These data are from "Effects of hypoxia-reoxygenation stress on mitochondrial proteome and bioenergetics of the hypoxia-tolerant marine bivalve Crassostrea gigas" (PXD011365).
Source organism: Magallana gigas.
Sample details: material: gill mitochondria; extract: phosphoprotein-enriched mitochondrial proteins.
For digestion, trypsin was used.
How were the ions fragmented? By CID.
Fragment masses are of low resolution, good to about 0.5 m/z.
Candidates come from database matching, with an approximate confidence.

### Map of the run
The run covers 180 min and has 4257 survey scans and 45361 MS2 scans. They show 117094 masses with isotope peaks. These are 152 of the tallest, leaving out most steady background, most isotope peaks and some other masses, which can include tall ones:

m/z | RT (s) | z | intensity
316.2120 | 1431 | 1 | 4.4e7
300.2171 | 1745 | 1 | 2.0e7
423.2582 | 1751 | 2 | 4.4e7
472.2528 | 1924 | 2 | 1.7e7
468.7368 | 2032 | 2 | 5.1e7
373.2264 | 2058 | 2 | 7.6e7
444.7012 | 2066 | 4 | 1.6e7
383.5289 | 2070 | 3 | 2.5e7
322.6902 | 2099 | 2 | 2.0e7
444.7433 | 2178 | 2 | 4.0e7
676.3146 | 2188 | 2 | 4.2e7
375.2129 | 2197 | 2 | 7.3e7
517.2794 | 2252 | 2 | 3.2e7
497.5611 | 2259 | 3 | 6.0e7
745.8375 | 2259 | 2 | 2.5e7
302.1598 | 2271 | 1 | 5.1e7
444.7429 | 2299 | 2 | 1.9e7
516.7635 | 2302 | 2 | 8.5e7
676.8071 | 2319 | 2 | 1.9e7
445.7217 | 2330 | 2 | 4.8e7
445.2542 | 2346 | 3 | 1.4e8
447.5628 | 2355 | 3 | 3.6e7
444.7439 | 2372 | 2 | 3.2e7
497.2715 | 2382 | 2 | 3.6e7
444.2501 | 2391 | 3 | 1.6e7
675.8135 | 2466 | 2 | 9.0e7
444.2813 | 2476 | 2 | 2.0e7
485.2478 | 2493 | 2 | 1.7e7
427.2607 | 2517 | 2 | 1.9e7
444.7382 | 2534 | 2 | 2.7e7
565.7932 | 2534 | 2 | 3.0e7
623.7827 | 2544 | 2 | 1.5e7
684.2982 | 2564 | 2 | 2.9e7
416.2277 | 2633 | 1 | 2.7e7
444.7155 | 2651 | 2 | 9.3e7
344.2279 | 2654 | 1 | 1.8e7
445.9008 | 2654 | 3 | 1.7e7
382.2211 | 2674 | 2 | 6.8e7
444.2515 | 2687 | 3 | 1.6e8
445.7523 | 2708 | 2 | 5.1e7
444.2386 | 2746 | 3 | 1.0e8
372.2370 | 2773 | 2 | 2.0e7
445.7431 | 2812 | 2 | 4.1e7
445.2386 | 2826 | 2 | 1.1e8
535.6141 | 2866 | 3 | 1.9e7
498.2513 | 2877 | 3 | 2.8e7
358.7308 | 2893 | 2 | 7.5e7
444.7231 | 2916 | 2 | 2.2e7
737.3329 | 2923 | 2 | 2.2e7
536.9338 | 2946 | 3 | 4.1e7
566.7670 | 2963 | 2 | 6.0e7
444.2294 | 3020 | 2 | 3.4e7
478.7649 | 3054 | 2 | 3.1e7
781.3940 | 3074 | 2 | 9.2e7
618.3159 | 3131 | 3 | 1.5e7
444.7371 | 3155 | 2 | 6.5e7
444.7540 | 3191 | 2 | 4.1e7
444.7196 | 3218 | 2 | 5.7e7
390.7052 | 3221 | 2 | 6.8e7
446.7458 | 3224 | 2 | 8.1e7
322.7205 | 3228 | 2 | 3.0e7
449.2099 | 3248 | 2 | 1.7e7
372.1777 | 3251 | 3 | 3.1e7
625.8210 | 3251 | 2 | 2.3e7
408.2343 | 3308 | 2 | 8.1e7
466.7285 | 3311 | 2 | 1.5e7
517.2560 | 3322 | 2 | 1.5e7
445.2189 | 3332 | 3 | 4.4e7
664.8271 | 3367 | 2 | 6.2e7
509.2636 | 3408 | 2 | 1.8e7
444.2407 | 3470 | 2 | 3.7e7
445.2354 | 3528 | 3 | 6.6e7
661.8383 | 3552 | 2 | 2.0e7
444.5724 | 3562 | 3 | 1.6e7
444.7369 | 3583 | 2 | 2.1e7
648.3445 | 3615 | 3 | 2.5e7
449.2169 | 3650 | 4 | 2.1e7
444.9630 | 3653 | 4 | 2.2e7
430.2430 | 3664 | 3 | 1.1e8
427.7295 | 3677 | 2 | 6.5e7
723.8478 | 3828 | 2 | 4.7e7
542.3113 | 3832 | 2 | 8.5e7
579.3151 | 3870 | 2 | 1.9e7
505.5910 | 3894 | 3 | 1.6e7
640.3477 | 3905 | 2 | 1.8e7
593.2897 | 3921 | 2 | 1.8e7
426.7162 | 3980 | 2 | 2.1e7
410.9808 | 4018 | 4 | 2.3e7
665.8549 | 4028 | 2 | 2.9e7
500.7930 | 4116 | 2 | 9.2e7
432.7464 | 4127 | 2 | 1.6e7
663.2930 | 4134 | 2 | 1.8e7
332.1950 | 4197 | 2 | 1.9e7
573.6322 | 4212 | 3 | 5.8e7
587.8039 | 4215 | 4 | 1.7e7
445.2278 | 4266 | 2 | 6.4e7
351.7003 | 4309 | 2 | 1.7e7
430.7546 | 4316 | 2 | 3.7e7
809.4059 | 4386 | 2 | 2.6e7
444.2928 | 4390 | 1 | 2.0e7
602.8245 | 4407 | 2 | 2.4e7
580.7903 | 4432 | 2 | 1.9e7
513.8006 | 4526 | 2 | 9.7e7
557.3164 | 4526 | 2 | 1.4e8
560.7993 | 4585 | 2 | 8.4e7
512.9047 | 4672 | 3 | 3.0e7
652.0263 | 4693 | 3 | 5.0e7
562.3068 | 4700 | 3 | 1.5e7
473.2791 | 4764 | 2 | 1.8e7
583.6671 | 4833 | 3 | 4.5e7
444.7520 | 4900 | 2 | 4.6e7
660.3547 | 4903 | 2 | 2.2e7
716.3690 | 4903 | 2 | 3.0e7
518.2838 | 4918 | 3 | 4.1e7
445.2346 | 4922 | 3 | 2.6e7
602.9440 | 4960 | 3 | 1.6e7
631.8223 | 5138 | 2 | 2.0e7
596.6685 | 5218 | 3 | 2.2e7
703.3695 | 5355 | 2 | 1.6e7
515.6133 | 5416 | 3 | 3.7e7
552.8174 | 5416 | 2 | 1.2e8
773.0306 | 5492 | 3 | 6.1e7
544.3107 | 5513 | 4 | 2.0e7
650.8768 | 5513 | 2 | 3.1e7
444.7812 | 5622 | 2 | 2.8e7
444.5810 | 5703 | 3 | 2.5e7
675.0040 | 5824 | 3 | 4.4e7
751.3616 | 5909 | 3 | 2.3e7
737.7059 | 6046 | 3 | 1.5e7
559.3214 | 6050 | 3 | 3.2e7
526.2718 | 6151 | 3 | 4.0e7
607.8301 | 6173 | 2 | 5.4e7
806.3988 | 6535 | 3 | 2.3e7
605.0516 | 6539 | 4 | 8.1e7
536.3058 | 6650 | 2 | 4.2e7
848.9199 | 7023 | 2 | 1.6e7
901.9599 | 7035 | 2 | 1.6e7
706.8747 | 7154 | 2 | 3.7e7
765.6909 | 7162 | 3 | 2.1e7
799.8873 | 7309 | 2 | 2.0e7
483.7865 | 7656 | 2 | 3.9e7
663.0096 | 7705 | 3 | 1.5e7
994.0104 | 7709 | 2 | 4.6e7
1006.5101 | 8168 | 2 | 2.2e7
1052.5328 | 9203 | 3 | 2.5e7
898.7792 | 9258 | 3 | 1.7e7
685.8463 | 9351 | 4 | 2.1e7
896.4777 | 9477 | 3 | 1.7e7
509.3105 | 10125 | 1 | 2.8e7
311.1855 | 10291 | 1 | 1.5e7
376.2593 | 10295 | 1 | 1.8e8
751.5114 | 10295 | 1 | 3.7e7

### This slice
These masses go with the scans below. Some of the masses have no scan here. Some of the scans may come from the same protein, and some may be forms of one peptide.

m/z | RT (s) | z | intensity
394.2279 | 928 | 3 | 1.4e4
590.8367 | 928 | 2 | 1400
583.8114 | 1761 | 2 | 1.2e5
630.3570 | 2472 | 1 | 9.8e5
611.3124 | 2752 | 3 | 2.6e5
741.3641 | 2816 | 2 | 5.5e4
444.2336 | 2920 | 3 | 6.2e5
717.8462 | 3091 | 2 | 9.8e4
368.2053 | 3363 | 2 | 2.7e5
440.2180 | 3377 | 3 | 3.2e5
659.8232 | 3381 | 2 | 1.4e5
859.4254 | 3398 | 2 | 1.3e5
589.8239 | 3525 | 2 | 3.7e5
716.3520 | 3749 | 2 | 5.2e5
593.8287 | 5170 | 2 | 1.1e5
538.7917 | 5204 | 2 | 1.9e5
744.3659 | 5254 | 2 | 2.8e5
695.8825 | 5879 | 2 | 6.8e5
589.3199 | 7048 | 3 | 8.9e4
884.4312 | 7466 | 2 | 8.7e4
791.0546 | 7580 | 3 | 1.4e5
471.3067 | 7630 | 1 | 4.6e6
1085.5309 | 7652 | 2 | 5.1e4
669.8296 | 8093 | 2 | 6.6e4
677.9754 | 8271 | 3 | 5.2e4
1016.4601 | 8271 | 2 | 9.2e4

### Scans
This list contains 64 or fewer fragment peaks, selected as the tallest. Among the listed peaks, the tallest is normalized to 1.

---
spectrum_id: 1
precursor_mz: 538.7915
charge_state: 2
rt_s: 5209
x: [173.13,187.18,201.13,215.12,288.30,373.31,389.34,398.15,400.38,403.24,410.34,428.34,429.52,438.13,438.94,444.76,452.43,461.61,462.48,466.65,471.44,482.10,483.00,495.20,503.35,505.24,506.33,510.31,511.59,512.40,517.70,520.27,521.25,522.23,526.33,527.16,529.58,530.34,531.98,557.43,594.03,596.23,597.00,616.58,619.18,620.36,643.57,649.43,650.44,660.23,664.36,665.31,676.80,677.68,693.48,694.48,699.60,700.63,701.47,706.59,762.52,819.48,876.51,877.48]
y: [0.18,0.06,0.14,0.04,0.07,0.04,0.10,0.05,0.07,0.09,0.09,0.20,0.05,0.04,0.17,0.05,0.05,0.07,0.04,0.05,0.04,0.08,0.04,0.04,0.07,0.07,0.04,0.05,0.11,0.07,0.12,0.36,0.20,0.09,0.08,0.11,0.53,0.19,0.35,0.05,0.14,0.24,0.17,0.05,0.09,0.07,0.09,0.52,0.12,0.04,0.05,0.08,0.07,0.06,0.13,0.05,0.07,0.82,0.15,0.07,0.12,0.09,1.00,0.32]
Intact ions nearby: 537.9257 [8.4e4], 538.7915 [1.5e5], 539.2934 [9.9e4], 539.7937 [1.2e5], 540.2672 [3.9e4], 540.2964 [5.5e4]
Annotated peaks:
- 288.30: y2
- 389.34: y3
- 520.27: y4
- 649.43: y5
- 762.52: y6
- 819.48: y7
- 876.51: y8
- 438.94: y8++
- 201.13: b2
- 428.34: b5
- 557.43: b6
- 503.35: y4-NH3
- 173.13: a2
- 400.38: a5
- 410.34: b5-H2O or y7++
- 529.58: p-H2O++
- 429.52: b5 M+1
- 650.44: y5 M+1
- 877.48: y8 M+1
Shortlist:
- SLGGLEMTLR (0.99)

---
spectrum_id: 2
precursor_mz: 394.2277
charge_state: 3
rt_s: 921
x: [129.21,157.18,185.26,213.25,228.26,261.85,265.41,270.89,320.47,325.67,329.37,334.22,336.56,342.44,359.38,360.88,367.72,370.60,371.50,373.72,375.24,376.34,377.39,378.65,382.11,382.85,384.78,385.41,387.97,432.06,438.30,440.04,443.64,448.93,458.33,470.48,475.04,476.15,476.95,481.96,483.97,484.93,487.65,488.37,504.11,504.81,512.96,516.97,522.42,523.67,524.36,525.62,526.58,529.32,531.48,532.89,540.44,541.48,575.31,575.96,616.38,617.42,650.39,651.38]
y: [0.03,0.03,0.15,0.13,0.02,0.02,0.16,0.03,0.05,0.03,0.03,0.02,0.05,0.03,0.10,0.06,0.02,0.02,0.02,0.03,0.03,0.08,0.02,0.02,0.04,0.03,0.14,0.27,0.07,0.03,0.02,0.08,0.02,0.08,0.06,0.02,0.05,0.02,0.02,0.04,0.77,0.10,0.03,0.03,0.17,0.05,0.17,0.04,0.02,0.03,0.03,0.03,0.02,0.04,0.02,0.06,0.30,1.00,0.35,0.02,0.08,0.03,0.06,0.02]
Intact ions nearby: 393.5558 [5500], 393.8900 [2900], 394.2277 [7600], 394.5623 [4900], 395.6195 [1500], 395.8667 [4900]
Annotated peaks:
- 540.44: y5
- 384.78: y7++
- 512.96: y9++
- 541.48: y10++
- 157.18: b2
- 504.11: y9-H2O++ or y9-NH3++
Shortlist:
- VGQQEVPKPAK (0.99)

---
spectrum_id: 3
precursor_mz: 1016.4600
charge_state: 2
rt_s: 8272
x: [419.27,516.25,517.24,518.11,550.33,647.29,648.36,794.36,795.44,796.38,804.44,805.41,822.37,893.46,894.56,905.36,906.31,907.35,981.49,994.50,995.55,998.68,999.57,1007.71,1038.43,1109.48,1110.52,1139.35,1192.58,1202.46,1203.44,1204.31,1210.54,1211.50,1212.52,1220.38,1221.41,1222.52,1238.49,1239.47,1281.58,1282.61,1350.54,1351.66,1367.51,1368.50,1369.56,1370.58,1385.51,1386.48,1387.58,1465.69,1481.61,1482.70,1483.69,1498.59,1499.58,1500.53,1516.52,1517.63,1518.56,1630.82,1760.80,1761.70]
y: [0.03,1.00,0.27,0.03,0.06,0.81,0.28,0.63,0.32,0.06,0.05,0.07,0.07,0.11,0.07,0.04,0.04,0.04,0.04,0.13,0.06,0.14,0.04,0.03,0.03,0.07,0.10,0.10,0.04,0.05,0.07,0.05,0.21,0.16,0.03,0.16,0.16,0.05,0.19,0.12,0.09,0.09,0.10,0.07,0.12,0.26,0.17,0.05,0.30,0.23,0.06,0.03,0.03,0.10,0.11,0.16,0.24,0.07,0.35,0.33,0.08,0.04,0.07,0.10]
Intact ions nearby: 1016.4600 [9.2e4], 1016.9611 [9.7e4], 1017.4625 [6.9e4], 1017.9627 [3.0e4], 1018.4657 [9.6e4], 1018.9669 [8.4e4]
Annotated peaks:
- 419.27: y3
- 516.25: y4
- 647.29: y5
- 794.36: y6
- 893.46: y7
- 994.50: y8
- 1109.48: y9
- 1210.54: y10
- 1281.58: y11
- 1482.70: y13
- 550.33: b5
- 822.37: b8
- 1038.43: b10
- 1139.35: b11
- 1238.49: b12
- 1385.51: b13
- 1516.52: b14
- 1760.80: b16
- 1192.58: y10-H2O
- 1350.54: y12-H2O
- 1465.69: y13-NH3
- 805.41: b8-NH3
- 905.36: b9-H2O
- 906.31: b9-NH3
- 1220.38: b12-H2O
- 1367.51: b13-H2O
- 1498.59: b14-H2O
- 1499.58: b14-NH3
- 1368.50: b13-NH3 or y12
- 517.24: y4 M+1
- 648.36: y5 M+1
- 795.44: y6 M+1
- 894.56: y7 M+1
- 995.55: y8 M+1
- 1211.50: y10 M+1
- 1239.47: b12 M+1
- 1386.48: b13 M+1
- 1483.69: y13 M+1
- 1500.53: b14-NH3 M+1
- 1517.63: b14 M+1
Shortlist:
- DSEAFNSATDTVFMPFPR (0.99)

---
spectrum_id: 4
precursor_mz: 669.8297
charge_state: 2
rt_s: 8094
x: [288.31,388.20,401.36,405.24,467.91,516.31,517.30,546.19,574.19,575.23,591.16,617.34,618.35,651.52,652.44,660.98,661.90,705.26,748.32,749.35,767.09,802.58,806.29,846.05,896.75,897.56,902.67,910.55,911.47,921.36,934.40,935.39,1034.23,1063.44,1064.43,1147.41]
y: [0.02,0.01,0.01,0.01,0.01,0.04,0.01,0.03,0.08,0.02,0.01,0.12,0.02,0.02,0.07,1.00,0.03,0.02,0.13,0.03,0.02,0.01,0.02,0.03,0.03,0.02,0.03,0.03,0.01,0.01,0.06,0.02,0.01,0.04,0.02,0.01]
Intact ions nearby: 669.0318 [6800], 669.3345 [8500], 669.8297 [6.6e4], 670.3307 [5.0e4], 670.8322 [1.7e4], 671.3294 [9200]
Annotated peaks:
- 516.31: y4
- 617.34: y5
- 748.32: y6
- 934.40: y7
- 1063.44: y8
- 574.19: b4-NH3
- 705.26: b5-NH3
- 660.98: p-H2O++
- 517.30: y4 M+1
- 575.23: b4-NH3 M+1
- 618.35: y5 M+1
- 749.35: y6 M+1
- 935.39: y7 M+1
- 1064.43: y8 M+1
Shortlist:
- QFEWMTDIIR (0.99)

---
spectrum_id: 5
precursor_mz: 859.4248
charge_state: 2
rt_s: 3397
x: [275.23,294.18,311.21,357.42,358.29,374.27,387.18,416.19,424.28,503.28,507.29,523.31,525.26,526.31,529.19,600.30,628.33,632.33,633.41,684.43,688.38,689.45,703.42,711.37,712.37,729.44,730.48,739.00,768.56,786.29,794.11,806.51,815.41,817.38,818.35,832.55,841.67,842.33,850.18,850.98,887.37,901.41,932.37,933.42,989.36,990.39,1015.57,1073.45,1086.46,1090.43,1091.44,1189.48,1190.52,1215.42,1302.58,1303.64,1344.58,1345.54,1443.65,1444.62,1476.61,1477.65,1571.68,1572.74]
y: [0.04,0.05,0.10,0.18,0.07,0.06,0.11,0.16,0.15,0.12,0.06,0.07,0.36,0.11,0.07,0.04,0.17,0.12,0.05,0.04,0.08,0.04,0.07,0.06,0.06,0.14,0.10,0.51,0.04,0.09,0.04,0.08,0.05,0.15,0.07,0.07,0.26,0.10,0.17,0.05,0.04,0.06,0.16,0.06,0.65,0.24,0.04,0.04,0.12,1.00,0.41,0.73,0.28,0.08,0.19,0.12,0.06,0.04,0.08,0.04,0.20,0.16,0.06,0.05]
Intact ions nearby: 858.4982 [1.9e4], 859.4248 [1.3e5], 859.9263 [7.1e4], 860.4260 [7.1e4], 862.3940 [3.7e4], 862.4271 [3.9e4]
Annotated peaks:
- 275.23: y2
- 374.27: y3
- 503.28: y4
- 632.33: y5
- 703.42: y6
- 817.38: y7
- 932.37: y8
- 989.36: y9
- 1090.43: y10
- 1189.48: y11
- 1302.58: y12
- 1476.61: y13
- 739.00: y13++
- 416.19: b3
- 529.19: b4
- 628.33: b5
- 729.44: b6
- 786.29: b7
- 901.41: b8
- 1015.57: b9
- 1086.46: b10
- 1215.42: b11
- 1344.58: b12
- 1443.65: b13
- 1571.68: b14
- 1073.45: y10-NH3
- 711.37: b6-H2O
- 712.37: b6-NH3
- 600.30: a5
- 850.18: p-H2O++
- 633.41: y5 M+1
- 818.35: y7 M+1
- 933.42: y8 M+1
- 990.39: y9 M+1
- 1091.44: y10 M+1
- 1190.52: y11 M+1
- 1303.64: y12 M+1
- 1345.54: b12 M+1
- 1444.62: b13 M+1
- 1477.65: y13 M+1
- 1572.74: b14 M+1
Shortlist:
- LQC[+71.0371]IVTGDNAEEVQK (0.90)

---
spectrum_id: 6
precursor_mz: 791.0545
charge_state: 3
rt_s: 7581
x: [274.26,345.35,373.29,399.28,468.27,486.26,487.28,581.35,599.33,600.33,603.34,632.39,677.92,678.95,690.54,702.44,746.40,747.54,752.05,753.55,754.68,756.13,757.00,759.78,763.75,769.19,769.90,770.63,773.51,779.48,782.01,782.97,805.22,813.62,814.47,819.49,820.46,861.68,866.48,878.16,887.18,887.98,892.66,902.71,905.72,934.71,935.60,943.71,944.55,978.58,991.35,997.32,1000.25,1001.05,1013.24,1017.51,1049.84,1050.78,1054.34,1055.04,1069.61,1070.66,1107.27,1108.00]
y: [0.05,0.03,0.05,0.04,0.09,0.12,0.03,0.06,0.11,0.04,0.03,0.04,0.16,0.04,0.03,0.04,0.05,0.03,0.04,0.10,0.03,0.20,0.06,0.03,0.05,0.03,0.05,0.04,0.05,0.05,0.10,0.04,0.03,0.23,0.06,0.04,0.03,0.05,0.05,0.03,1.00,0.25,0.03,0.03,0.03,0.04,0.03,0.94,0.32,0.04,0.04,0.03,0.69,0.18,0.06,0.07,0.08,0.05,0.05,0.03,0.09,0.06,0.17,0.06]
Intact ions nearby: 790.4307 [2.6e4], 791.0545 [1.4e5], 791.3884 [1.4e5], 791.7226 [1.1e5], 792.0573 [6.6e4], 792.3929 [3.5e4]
Annotated peaks:
- 632.39: y6
- 779.48: y7
- 866.48: y8
- 677.92: y12++
- 756.13: y13++
- 813.62: y14++
- 887.18: y15++
- 943.71: y16++
- 1000.25: y17++
- 1049.84: y18++
- 1107.27: y19++
- 274.26: b3
- 373.29: b4
- 486.26: b5
- 599.33: b6
- 746.40: b7
- 1017.51: b9
- 753.55: b13++
- 1069.61: b19++
- 468.27: b5-H2O
- 581.35: b6-H2O
- 487.28: b5 M+1
- 600.33: b6 M+1
- 747.54: b7 M+1
Shortlist:
- SADVLIFDRPDEFSM[+15.9949]ADVLSK (0.99)

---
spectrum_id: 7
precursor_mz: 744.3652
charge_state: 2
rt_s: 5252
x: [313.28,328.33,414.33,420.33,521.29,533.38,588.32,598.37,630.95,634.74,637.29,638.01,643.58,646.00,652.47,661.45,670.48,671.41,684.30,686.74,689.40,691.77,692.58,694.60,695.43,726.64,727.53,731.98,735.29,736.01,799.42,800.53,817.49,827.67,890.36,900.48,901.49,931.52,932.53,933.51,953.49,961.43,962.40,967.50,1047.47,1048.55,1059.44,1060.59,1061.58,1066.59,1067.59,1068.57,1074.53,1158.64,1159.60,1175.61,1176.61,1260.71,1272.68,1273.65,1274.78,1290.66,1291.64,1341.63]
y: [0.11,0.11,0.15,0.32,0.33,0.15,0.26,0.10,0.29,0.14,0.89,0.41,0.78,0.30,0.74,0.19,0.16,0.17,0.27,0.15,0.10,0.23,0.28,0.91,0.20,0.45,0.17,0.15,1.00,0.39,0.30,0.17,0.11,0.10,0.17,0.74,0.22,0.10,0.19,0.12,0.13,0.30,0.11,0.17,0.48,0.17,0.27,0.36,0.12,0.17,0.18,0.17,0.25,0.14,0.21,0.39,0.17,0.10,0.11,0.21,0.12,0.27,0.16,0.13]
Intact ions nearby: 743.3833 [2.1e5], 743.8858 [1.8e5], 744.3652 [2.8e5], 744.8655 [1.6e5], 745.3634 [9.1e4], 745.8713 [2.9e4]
Annotated peaks:
- 420.33: y3
- 521.29: y4
- 684.30: y5
- 799.42: y6
- 900.48: y7
- 1047.47: y8
- 1175.61: y9
- 652.47: y10++
- 313.28: b3
- 588.32: b5
- 689.40: b6
- 967.50: b8
- 1341.63: b11
- 671.41: b6-H2O
- 735.29: p-H2O++
- 800.53: y6 M+1
- 901.49: y7 M+1
- 1048.55: y8 M+1
- 1176.61: y9 M+1
Shortlist:
- AIQQFTDYTC[+57.0215]LK (0.99)

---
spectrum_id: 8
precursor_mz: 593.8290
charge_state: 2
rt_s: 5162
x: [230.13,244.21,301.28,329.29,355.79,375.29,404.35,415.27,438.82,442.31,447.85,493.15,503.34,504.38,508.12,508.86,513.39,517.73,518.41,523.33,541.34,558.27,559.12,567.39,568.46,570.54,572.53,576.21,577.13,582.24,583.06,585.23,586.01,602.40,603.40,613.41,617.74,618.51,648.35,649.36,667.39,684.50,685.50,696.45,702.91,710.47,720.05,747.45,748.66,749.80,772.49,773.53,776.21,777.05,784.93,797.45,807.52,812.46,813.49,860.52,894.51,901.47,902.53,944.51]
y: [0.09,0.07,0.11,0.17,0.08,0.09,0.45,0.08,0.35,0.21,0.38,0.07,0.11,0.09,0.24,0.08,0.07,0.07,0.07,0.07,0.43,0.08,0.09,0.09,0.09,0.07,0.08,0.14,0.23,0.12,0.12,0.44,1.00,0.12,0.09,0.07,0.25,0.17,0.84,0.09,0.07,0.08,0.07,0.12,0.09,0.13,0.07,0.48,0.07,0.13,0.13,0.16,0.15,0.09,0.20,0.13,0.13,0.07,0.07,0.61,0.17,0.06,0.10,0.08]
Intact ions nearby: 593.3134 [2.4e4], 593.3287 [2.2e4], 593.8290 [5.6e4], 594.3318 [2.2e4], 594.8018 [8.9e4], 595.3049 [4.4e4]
Annotated peaks:
- 244.21: y2
- 375.29: y3
- 503.34: y4
- 602.40: y5
- 772.49: y7
- 901.47: y8
- 558.27: y10++
- 415.27: b4
- 684.50: b7
- 812.46: b8
- 567.39: b6-H2O
Shortlist:
- ATLEGIVQMPK (0.90)

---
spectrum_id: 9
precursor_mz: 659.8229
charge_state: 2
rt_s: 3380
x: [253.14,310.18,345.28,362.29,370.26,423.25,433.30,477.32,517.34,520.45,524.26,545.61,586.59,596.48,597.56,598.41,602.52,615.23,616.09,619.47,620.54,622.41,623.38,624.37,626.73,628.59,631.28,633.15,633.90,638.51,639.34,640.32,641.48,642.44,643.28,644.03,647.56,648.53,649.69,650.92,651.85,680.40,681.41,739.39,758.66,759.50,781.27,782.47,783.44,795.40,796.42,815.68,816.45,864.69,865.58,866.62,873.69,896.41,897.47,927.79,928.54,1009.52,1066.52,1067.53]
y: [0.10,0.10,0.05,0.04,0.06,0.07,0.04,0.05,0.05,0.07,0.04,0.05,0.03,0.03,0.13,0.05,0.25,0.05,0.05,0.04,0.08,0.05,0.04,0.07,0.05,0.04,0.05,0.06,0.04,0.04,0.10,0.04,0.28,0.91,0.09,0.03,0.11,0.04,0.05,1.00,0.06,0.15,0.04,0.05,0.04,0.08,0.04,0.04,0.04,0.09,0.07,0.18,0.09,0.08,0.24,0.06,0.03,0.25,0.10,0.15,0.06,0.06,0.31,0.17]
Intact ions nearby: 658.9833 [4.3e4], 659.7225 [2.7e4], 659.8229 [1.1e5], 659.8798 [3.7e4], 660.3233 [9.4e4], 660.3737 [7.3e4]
Annotated peaks:
- 517.34: y4
- 680.40: y5
- 795.40: y6
- 896.41: y7
- 1009.52: y8
- 1066.52: y9
- 602.52: y10++
- 253.14: b2
- 310.18: b3
- 423.25: b4
- 524.26: b5
- 639.34: b6
- 650.92: p-H2O++
- 640.32: b6 M+1
- 681.41: y5 M+1
- 897.47: y7 M+1
- 1067.53: y9 M+1
Shortlist:
- DHGLTDYQTIR (0.99)

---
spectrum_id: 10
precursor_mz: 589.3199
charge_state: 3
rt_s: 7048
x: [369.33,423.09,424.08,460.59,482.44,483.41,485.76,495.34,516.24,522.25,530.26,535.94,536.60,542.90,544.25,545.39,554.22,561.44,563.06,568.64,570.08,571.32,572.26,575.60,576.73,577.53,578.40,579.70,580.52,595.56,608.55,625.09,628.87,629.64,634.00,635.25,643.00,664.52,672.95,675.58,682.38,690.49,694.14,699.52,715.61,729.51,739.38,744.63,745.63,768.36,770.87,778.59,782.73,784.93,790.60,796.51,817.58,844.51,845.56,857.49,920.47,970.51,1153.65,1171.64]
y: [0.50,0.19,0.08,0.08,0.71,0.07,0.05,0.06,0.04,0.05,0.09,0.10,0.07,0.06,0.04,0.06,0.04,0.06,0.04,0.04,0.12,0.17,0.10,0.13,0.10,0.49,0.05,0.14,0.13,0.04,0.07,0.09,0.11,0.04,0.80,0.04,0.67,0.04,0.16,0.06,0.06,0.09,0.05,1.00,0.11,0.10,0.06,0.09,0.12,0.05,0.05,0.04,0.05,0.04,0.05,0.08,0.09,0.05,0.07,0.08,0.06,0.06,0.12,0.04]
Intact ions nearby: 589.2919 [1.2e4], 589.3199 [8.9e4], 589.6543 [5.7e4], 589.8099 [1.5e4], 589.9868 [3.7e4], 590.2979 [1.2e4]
Annotated peaks:
- 369.33: y3
- 482.44: y4
- 595.56: y5
- 682.38: y6
- 634.00: y11++
- 857.49: b8
- 970.51: b9
- 485.76: b9++
- 542.90: b10++
- 1171.64: b11
- 643.00: b12++
- 699.52: b13++
- 625.09: y11-H2O++
- 690.49: b13-H2O++
- 577.53: b11-H2O++ or y5-H2O
- 483.41: y4 M+1
Shortlist:
- AAQQTDEILNSILPPR (0.99)

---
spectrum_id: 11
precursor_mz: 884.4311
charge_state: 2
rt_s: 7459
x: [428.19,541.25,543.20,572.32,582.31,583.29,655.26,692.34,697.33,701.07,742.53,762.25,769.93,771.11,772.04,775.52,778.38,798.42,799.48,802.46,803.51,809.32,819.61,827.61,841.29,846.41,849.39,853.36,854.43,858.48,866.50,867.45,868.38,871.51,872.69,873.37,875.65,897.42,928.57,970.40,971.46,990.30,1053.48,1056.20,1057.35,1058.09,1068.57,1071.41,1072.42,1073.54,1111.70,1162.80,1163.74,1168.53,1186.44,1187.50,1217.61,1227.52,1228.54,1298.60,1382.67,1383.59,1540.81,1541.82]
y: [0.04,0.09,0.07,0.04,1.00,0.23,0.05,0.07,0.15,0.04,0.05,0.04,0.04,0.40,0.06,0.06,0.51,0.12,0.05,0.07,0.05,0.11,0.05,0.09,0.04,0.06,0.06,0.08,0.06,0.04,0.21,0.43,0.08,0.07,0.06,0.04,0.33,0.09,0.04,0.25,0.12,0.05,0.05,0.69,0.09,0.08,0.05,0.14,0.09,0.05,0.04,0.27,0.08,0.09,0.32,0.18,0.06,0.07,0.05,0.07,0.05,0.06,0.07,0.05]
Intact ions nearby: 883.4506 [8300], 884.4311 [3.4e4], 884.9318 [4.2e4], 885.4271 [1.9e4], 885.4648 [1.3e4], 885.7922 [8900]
Annotated peaks:
- 582.31: y4
- 697.33: y5
- 798.42: y6
- 897.42: y7
- 1227.52: y10
- 428.19: b4
- 541.25: b5
- 655.26: b6
- 871.51: b8
- 970.40: b9
- 1071.41: b10
- 1186.44: b11
- 853.36: b8-H2O
- 1053.48: b10-H2O
- 1168.53: b11-H2O
- 875.65: p-H2O++
- 583.29: y4 M+1
- 799.48: y6 M+1
- 971.46: b9 M+1
- 1072.42: b10 M+1
- 1187.50: b11 M+1
- 1228.54: y10 M+1
Shortlist:
- [+42.0106]-ATVNINSEVTDPFYR (0.99)

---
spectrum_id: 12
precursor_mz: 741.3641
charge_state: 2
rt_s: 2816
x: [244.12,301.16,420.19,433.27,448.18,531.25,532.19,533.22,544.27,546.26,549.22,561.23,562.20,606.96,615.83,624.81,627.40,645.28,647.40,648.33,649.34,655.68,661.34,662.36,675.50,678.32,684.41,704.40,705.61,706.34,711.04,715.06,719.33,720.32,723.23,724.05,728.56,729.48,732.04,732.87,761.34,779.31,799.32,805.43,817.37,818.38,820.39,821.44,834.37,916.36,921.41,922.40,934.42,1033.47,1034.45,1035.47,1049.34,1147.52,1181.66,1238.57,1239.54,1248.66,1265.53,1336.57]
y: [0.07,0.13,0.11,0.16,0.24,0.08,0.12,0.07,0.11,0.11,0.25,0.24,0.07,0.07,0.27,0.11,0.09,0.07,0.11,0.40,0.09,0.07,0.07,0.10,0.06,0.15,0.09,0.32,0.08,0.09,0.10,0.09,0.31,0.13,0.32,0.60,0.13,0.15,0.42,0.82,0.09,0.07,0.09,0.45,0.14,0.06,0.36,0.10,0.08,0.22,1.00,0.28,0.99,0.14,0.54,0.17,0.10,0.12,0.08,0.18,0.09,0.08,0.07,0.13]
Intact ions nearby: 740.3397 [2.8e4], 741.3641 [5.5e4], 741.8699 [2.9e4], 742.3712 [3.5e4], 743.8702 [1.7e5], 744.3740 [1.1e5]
Annotated peaks:
- 433.27: y4
- 648.33: y6
- 719.33: y7
- 820.39: y8
- 921.41: y9
- 1034.45: y10
- 1181.66: y11
- 1238.57: y12
- 684.41: y13++
- 244.12: b2
- 301.16: b3
- 448.18: b4
- 662.36: b6
- 834.37: b8
- 1049.34: b10
- 675.50: y13-H2O++
- 645.28: b6-NH3
- 817.37: b8-NH3
- 420.19: a4
- 544.27: y5-NH3 or b5-NH3
- 561.23: y5 or b5
- 732.04: p-H2O++
- 649.34: y6 M+1
- 720.32: y7 M+1
- 818.38: b8-NH3 M+1
- 821.44: y8 M+1
- 922.40: y9 M+1
- 1035.47: y10 M+1
- 1239.54: y12 M+1
Shortlist:
- NEGFITTASQSQAK (0.99)

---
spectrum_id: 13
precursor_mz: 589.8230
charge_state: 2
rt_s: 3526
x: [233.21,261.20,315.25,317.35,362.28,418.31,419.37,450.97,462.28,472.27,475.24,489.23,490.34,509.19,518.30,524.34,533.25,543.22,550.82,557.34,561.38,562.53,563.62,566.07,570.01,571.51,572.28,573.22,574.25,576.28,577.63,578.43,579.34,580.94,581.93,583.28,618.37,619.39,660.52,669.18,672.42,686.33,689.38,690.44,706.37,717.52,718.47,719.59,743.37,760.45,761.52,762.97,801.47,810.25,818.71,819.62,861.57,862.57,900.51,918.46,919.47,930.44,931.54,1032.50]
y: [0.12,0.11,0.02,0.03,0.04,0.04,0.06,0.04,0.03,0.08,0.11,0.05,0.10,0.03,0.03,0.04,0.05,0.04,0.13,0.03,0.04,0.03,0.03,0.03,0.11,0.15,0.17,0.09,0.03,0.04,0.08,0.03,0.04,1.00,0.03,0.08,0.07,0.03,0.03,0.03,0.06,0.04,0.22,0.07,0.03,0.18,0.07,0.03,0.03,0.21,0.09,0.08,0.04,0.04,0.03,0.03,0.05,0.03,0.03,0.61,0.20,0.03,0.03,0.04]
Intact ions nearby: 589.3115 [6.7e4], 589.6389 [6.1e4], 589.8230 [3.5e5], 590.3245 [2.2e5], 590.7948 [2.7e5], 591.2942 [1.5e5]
Annotated peaks:
- 317.35: y3
- 418.31: y4
- 618.37: y6
- 689.38: y7
- 760.45: y8
- 861.57: y9
- 918.46: y10
- 261.20: b2
- 419.37: b4
- 490.34: b5
- 561.38: b6
- 1032.50: b11
- 900.51: y10-H2O
- 233.21: a2
- 462.28: a5
- 580.94: p-H2O++
- 619.39: y6 M+1
- 761.52: y8 M+1
- 919.47: y10 M+1
Shortlist:
- LFGTAAEATAVK (0.99)

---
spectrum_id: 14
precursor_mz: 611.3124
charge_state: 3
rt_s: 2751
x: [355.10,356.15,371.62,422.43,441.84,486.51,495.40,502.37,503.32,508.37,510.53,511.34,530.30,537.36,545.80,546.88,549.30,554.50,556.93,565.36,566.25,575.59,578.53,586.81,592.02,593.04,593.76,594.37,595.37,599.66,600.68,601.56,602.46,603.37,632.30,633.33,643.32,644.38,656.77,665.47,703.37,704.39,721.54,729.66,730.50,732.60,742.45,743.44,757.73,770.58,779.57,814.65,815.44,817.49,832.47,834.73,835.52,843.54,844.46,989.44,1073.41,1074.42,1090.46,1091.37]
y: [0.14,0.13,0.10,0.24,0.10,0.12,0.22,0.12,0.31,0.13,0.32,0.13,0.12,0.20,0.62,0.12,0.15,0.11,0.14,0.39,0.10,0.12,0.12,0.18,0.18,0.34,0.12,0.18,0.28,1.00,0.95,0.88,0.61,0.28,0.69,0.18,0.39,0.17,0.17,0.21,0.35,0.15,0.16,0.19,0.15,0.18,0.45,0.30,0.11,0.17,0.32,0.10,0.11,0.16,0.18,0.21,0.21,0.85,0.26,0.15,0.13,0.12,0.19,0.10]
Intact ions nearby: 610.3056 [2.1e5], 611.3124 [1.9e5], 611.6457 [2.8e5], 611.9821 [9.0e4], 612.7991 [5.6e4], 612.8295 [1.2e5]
Against scan 5, this peptide measures about 114.08 Da heavier. The peaks in common include scan 5's y4, y5, y6, y7, y9 and y10. Moved by the same mass: scan 5's b3 to 530.30 (b4 here), b4 to 643.32 (b5 here), b5 to 742.45 (b6 here).
Annotated peaks:
- 503.32: y4
- 632.30: y5
- 703.37: y6
- 817.49: y7
- 989.44: y9
- 495.40: y9++
- 1090.46: y10
- 545.80: y10++
- 595.37: y11++
- 530.30: b4
- 643.32: b5
- 742.45: b6
- 422.43: b7++
- 508.37: b9++
- 565.36: b10++
- 665.47: b12++
- 779.57: b14++
- 770.58: b14-H2O++
- 843.54: b7 or b15++
- 633.33: y5 M+1
- 644.38: b5 M+1
- 704.39: y6 M+1
- 1091.37: y10 M+1
Shortlist:
- KLQC[+57.0215]IVTGDNAEEVQK (0.99)

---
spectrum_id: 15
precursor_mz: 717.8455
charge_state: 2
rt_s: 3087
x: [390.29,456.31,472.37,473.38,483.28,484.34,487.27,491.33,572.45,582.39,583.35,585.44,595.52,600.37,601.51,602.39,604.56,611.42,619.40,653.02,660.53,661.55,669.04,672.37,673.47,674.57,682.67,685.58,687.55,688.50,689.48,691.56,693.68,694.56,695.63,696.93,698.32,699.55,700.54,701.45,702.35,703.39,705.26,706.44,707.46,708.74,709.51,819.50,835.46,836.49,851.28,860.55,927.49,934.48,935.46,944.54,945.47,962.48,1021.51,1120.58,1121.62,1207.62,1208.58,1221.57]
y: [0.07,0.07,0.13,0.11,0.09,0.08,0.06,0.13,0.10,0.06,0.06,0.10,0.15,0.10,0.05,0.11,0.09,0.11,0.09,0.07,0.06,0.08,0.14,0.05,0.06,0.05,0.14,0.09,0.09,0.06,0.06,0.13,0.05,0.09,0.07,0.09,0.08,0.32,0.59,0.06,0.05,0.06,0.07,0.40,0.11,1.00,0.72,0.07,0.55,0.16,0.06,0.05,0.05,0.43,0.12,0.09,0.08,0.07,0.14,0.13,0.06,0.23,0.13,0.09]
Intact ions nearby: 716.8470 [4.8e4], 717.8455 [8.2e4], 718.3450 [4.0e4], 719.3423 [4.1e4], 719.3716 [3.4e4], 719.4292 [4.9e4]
Annotated peaks:
- 390.29: y3
- 491.33: y4
- 619.40: y5
- 835.46: y7
- 934.48: y8
- 1120.58: y9
- 1207.62: y10
- 604.56: y10++
- 661.55: y11++
- 600.37: b5
- 687.55: b6
- 944.54: b8
- 602.39: y5-NH3
- 595.52: y10-H2O++
- 483.28: b4-H2O
- 582.39: b5-H2O
- 927.49: b8-NH3
- 572.45: a5
- 708.74: p-H2O++
- 836.49: y7 M+1
- 935.46: y8 M+1
- 1121.62: y9 M+1
- 1208.58: y10 M+1
Shortlist:
- INSWVSQ[+0.9840]QTENK (0.90)
- INSWVSQQ[+0.9840]TENK (0.10)

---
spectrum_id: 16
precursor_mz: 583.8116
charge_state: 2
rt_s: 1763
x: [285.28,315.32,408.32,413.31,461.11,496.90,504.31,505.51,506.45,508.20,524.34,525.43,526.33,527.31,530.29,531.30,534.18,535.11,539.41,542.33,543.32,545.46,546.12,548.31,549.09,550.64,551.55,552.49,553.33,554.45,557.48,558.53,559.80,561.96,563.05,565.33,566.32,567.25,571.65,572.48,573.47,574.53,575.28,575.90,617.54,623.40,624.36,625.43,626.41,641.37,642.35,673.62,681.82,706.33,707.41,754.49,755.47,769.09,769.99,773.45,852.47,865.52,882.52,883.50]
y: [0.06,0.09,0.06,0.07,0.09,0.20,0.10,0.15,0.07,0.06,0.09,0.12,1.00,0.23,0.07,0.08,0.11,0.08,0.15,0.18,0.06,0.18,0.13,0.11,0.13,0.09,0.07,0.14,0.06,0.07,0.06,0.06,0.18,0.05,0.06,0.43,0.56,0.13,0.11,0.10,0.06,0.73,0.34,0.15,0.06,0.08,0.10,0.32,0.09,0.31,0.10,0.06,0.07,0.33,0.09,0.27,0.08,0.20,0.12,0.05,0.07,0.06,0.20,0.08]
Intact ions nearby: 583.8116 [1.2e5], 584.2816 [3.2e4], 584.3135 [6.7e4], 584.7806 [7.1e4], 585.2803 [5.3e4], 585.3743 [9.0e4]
Annotated peaks:
- 315.32: y3
- 526.33: y5
- 625.43: y6
- 754.49: y7
- 882.52: y8
- 285.28: b3
- 413.31: b4
- 542.33: b5
- 641.37: b6
- 852.47: b8
- 865.52: y8-NH3
- 524.34: b5-H2O
- 623.40: b6-H2O
- 624.36: b6-NH3
- 574.53: p-H2O++
- 527.31: y5 M+1
- 543.32: b5 M+1
- 626.41: y6 M+1
- 642.35: b6 M+1
- 755.47: y7 M+1
- 883.50: y8 M+1
Shortlist:
- VGQQEVPNPAK (0.99)

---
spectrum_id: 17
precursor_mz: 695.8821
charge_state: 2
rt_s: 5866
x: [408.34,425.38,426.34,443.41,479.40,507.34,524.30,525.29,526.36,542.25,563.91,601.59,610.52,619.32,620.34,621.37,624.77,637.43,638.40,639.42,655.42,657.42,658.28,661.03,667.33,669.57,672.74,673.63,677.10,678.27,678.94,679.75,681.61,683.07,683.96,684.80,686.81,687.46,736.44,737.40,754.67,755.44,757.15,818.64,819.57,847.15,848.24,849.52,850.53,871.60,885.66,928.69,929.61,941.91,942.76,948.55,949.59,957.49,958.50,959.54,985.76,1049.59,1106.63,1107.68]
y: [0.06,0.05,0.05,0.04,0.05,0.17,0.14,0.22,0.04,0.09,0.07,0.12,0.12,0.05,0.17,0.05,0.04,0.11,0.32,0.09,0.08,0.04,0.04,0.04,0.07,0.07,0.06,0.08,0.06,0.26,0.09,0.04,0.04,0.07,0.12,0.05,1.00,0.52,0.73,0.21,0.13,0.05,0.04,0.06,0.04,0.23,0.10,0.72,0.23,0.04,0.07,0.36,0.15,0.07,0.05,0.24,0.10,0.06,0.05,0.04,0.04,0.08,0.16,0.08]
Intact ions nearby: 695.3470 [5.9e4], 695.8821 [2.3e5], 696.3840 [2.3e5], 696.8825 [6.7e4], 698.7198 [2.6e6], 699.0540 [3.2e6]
Annotated peaks:
- 736.44: y6
- 849.52: y7
- 948.55: y8
- 1049.59: y9
- 1106.63: y10
- 610.52: y11++
- 542.25: b6
- 655.42: b7
- 524.30: b6-H2O
- 637.43: b7-H2O
- 638.40: b7-NH3
- 525.29: b6-NH3 or y9++
- 686.81: p-H2O++
- 737.40: y6 M+1
- 850.53: y7 M+1
- 949.59: y8 M+1
- 1107.68: y10 M+1
Shortlist:
- GNLGTVLPEYLSK (0.99)

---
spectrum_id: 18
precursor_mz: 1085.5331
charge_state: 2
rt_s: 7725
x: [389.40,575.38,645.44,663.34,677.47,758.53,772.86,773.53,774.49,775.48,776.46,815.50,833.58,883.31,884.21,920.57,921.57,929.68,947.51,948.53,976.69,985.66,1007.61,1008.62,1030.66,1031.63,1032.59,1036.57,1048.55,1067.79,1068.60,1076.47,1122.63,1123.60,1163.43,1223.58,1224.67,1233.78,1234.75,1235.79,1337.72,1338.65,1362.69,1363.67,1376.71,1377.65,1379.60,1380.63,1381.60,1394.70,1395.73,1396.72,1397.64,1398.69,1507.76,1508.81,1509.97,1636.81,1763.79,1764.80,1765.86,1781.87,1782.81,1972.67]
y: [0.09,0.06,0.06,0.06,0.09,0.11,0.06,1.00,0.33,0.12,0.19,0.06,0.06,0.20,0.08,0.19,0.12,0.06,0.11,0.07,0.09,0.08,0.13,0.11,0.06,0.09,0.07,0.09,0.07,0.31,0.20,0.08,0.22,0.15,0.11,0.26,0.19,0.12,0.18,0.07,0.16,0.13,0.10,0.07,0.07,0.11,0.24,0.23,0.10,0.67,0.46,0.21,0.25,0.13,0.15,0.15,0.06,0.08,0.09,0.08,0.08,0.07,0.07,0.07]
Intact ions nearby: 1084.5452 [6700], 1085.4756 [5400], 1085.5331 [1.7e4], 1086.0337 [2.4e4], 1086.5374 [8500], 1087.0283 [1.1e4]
Annotated peaks:
- 389.40: y3
- 575.38: y5
- 773.53: y7
- 920.57: y8
- 1007.61: y9
- 1122.63: y10
- 1223.58: y11
- 1337.72: y12
- 1394.70: y13
- 1507.76: y14
- 1636.81: y15
- 1765.86: y16
- 985.66: y18++
- 663.34: b6
- 776.46: b7
- 833.58: b8
- 947.51: b9
- 1048.55: b10
- 1163.43: b11
- 1397.64: b13
- 1781.87: b17
- 1376.71: y13-H2O
- 1377.65: y13-NH3
- 976.69: y18-H2O++
- 645.44: b6-H2O
- 758.53: b7-H2O
- 815.50: b8-H2O
- 929.68: b9-H2O
- 1030.66: b10-H2O
- 1379.60: b13-H2O
- 1763.79: b17-H2O
- 1076.47: p-H2O++
- 774.49: y7 M+1
- 921.57: y8 M+1
- 948.53: b9 M+1
- 1008.62: y9 M+1
- 1123.60: y10 M+1
- 1224.67: y11 M+1
- 1338.65: y12 M+1
- 1395.73: y13 M+1
- 1398.69: b13 M+1
- 1508.81: y14 M+1
- 1782.81: b17 M+1
Shortlist:
- VTGFEELGNTDSFPTSVLEK (0.99)

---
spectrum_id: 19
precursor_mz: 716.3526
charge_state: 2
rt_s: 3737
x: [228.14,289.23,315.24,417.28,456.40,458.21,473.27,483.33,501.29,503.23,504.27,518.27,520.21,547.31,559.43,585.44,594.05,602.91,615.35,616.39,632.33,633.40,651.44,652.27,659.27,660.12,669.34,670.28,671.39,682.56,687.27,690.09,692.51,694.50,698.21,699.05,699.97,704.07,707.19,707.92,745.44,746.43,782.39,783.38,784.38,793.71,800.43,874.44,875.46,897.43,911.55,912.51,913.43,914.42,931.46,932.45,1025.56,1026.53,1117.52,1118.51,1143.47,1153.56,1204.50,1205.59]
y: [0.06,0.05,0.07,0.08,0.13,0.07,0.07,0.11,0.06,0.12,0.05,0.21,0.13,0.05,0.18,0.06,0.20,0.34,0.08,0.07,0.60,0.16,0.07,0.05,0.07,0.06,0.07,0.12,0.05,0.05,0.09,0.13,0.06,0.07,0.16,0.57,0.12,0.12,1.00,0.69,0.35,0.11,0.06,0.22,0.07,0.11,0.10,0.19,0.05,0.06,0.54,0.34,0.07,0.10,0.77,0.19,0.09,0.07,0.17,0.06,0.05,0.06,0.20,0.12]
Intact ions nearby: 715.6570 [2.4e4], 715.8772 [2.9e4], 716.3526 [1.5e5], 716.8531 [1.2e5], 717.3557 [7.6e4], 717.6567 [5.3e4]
Annotated peaks:
- 289.23: y2
- 417.28: y3
- 518.27: y4
- 632.33: y5
- 745.44: y6
- 874.44: y7
- 931.46: y8
- 1117.52: y9
- 559.43: y9++
- 1204.50: y10
- 602.91: y10++
- 228.14: b2
- 315.24: b3
- 687.27: b6
- 800.43: b7
- 914.42: b8
- 1143.47: b10
- 615.35: y5-NH3
- 483.33: b4-H2O
- 669.34: b6-H2O
- 670.28: b6-NH3
- 782.39: b7-H2O
- 783.38: b7-NH3
- 897.43: b8-NH3
- 473.27: a4
- 707.19: p-H2O++
- 633.40: y5 M+1
- 671.39: b6-NH3 M+1
- 746.43: y6 M+1
- 784.38: b7-NH3 M+1
- 875.46: y7 M+1
- 932.45: y8 M+1
- 1118.51: y9 M+1
- 1205.59: y10 M+1
Shortlist:
- LNSWGEINTQNR (0.99)

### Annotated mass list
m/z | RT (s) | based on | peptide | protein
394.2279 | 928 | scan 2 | VGQQEVPKPAK | a variant or close relative of Eukaryotic translation initiation factor 5 (K1Q8L9)
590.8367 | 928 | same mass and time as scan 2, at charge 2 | VGQQEVPKPAK | a variant or close relative of Eukaryotic translation initiation factor 5 (K1Q8L9)
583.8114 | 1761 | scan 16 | VGQQEVPNPAK | Eukaryotic translation initiation factor 5 (K1Q8L9)
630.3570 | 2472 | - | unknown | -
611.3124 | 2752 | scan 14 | KLQC[+57.0215]IVTGDNAEEVQK | Uncharacterized protein (A0A8W8IVL7)
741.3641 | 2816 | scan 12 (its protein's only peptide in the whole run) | NEGFITTASQSQAK | peptidylprolyl isomerase (A0A8W8LBN1) (rests on one peptide)
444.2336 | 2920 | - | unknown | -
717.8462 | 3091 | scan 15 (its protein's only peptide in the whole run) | INSWVSQ[+0.9840]QTENK (site uncertain) | Cadherin domain-containing protein (A0A8W8LJ48) (rests on one peptide)
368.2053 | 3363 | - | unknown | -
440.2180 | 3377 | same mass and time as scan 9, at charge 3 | DHGLTDYQTIR | NAD(P)H oxidase (H2O2-forming) (A0A8W8MSM9)
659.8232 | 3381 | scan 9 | DHGLTDYQTIR | NAD(P)H oxidase (H2O2-forming) (A0A8W8MSM9)
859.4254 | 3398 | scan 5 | LQC[+71.0371]IVTGDNAEEVQK | Uncharacterized protein (A0A8W8IVL7)
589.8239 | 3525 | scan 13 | LFGTAAEATAVK | Hypoxia up-regulated protein 1 (K1QBF7)
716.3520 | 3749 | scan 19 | LNSWGEINTQNR | NAD(P)H oxidase (H2O2-forming) (A0A8W8MSM9)
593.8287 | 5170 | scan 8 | ATLEGIVQMPK | Metalloendopeptidase (A0A8W8NPI6)
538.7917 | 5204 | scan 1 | SLGGLEMTLR | Hypoxia up-regulated protein 1 (K1QBF7)
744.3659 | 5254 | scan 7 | AIQQFTDYTC[+57.0215]LK | Metalloendopeptidase (A0A8W8NPI6)
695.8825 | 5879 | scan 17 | GNLGTVLPEYLSK | Apoptosis-inducing factor 1, mitochondrial (K1QYF5)
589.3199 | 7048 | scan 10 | AAQQTDEILNSILPPR | 33 kDa inner dynein arm light chain, axonemal (A0A8W8NK98)
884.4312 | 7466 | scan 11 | [+42.0106]-ATVNINSEVTDPFYR | Eukaryotic translation initiation factor 5 (K1Q8L9)
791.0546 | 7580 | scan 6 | SADVLIFDRPDEFSM[+15.9949]ADVLSK | Uncharacterized protein (A0A8W8IVL7)
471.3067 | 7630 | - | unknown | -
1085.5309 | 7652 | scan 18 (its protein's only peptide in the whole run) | VTGFEELGNTDSFPTSVLEK | Thioredoxin domain-containing protein C2F3.12c (K1QLQ6) (rests on one peptide)
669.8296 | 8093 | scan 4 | QFEWMTDIIR | NAD(P)H oxidase (H2O2-forming) (A0A8W8MSM9)
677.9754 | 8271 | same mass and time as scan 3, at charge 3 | DSEAFNSATDTVFMPFPR | NAD(P)H oxidase (H2O2-forming) (A0A8W8MSM9)
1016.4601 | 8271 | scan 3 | DSEAFNSATDTVFMPFPR | NAD(P)H oxidase (H2O2-forming) (A0A8W8MSM9)

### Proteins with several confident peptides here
- Scans 1 and 13: 2 peptides of Hypoxia up-regulated protein 1 (CGI_10027129, K1QBF7, Magallana gigas). These scans cover residues 84-95 and 276-285 of its 1022 residues.
- Scans 2, 11 and 16: 3 peptides of Eukaryotic translation initiation factor 5 (CGI_10013849, K1Q8L9, Magallana gigas) or of its close relatives.
- Scans 3, 4, 9 and 19: 4 peptides of NAD(P)H oxidase (H2O2-forming) (A0A8W8MSM9, Magallana gigas). These scans cover residues 137-154, 486-496, 504-515 and 1504-1513 of its 1627 residues.
- Scans 5, 6 and 14: 3 peptides of Uncharacterized protein (A0A8W8IVL7, Magallana gigas). These scans cover residues 254-274 and 376-391 of its 422 residues.
- Scans 7 and 8: 2 peptides of Metalloendopeptidase (A0A8W8NPI6, Magallana gigas). These scans cover residues 209-220 and 1016-1026 of its 1512 residues.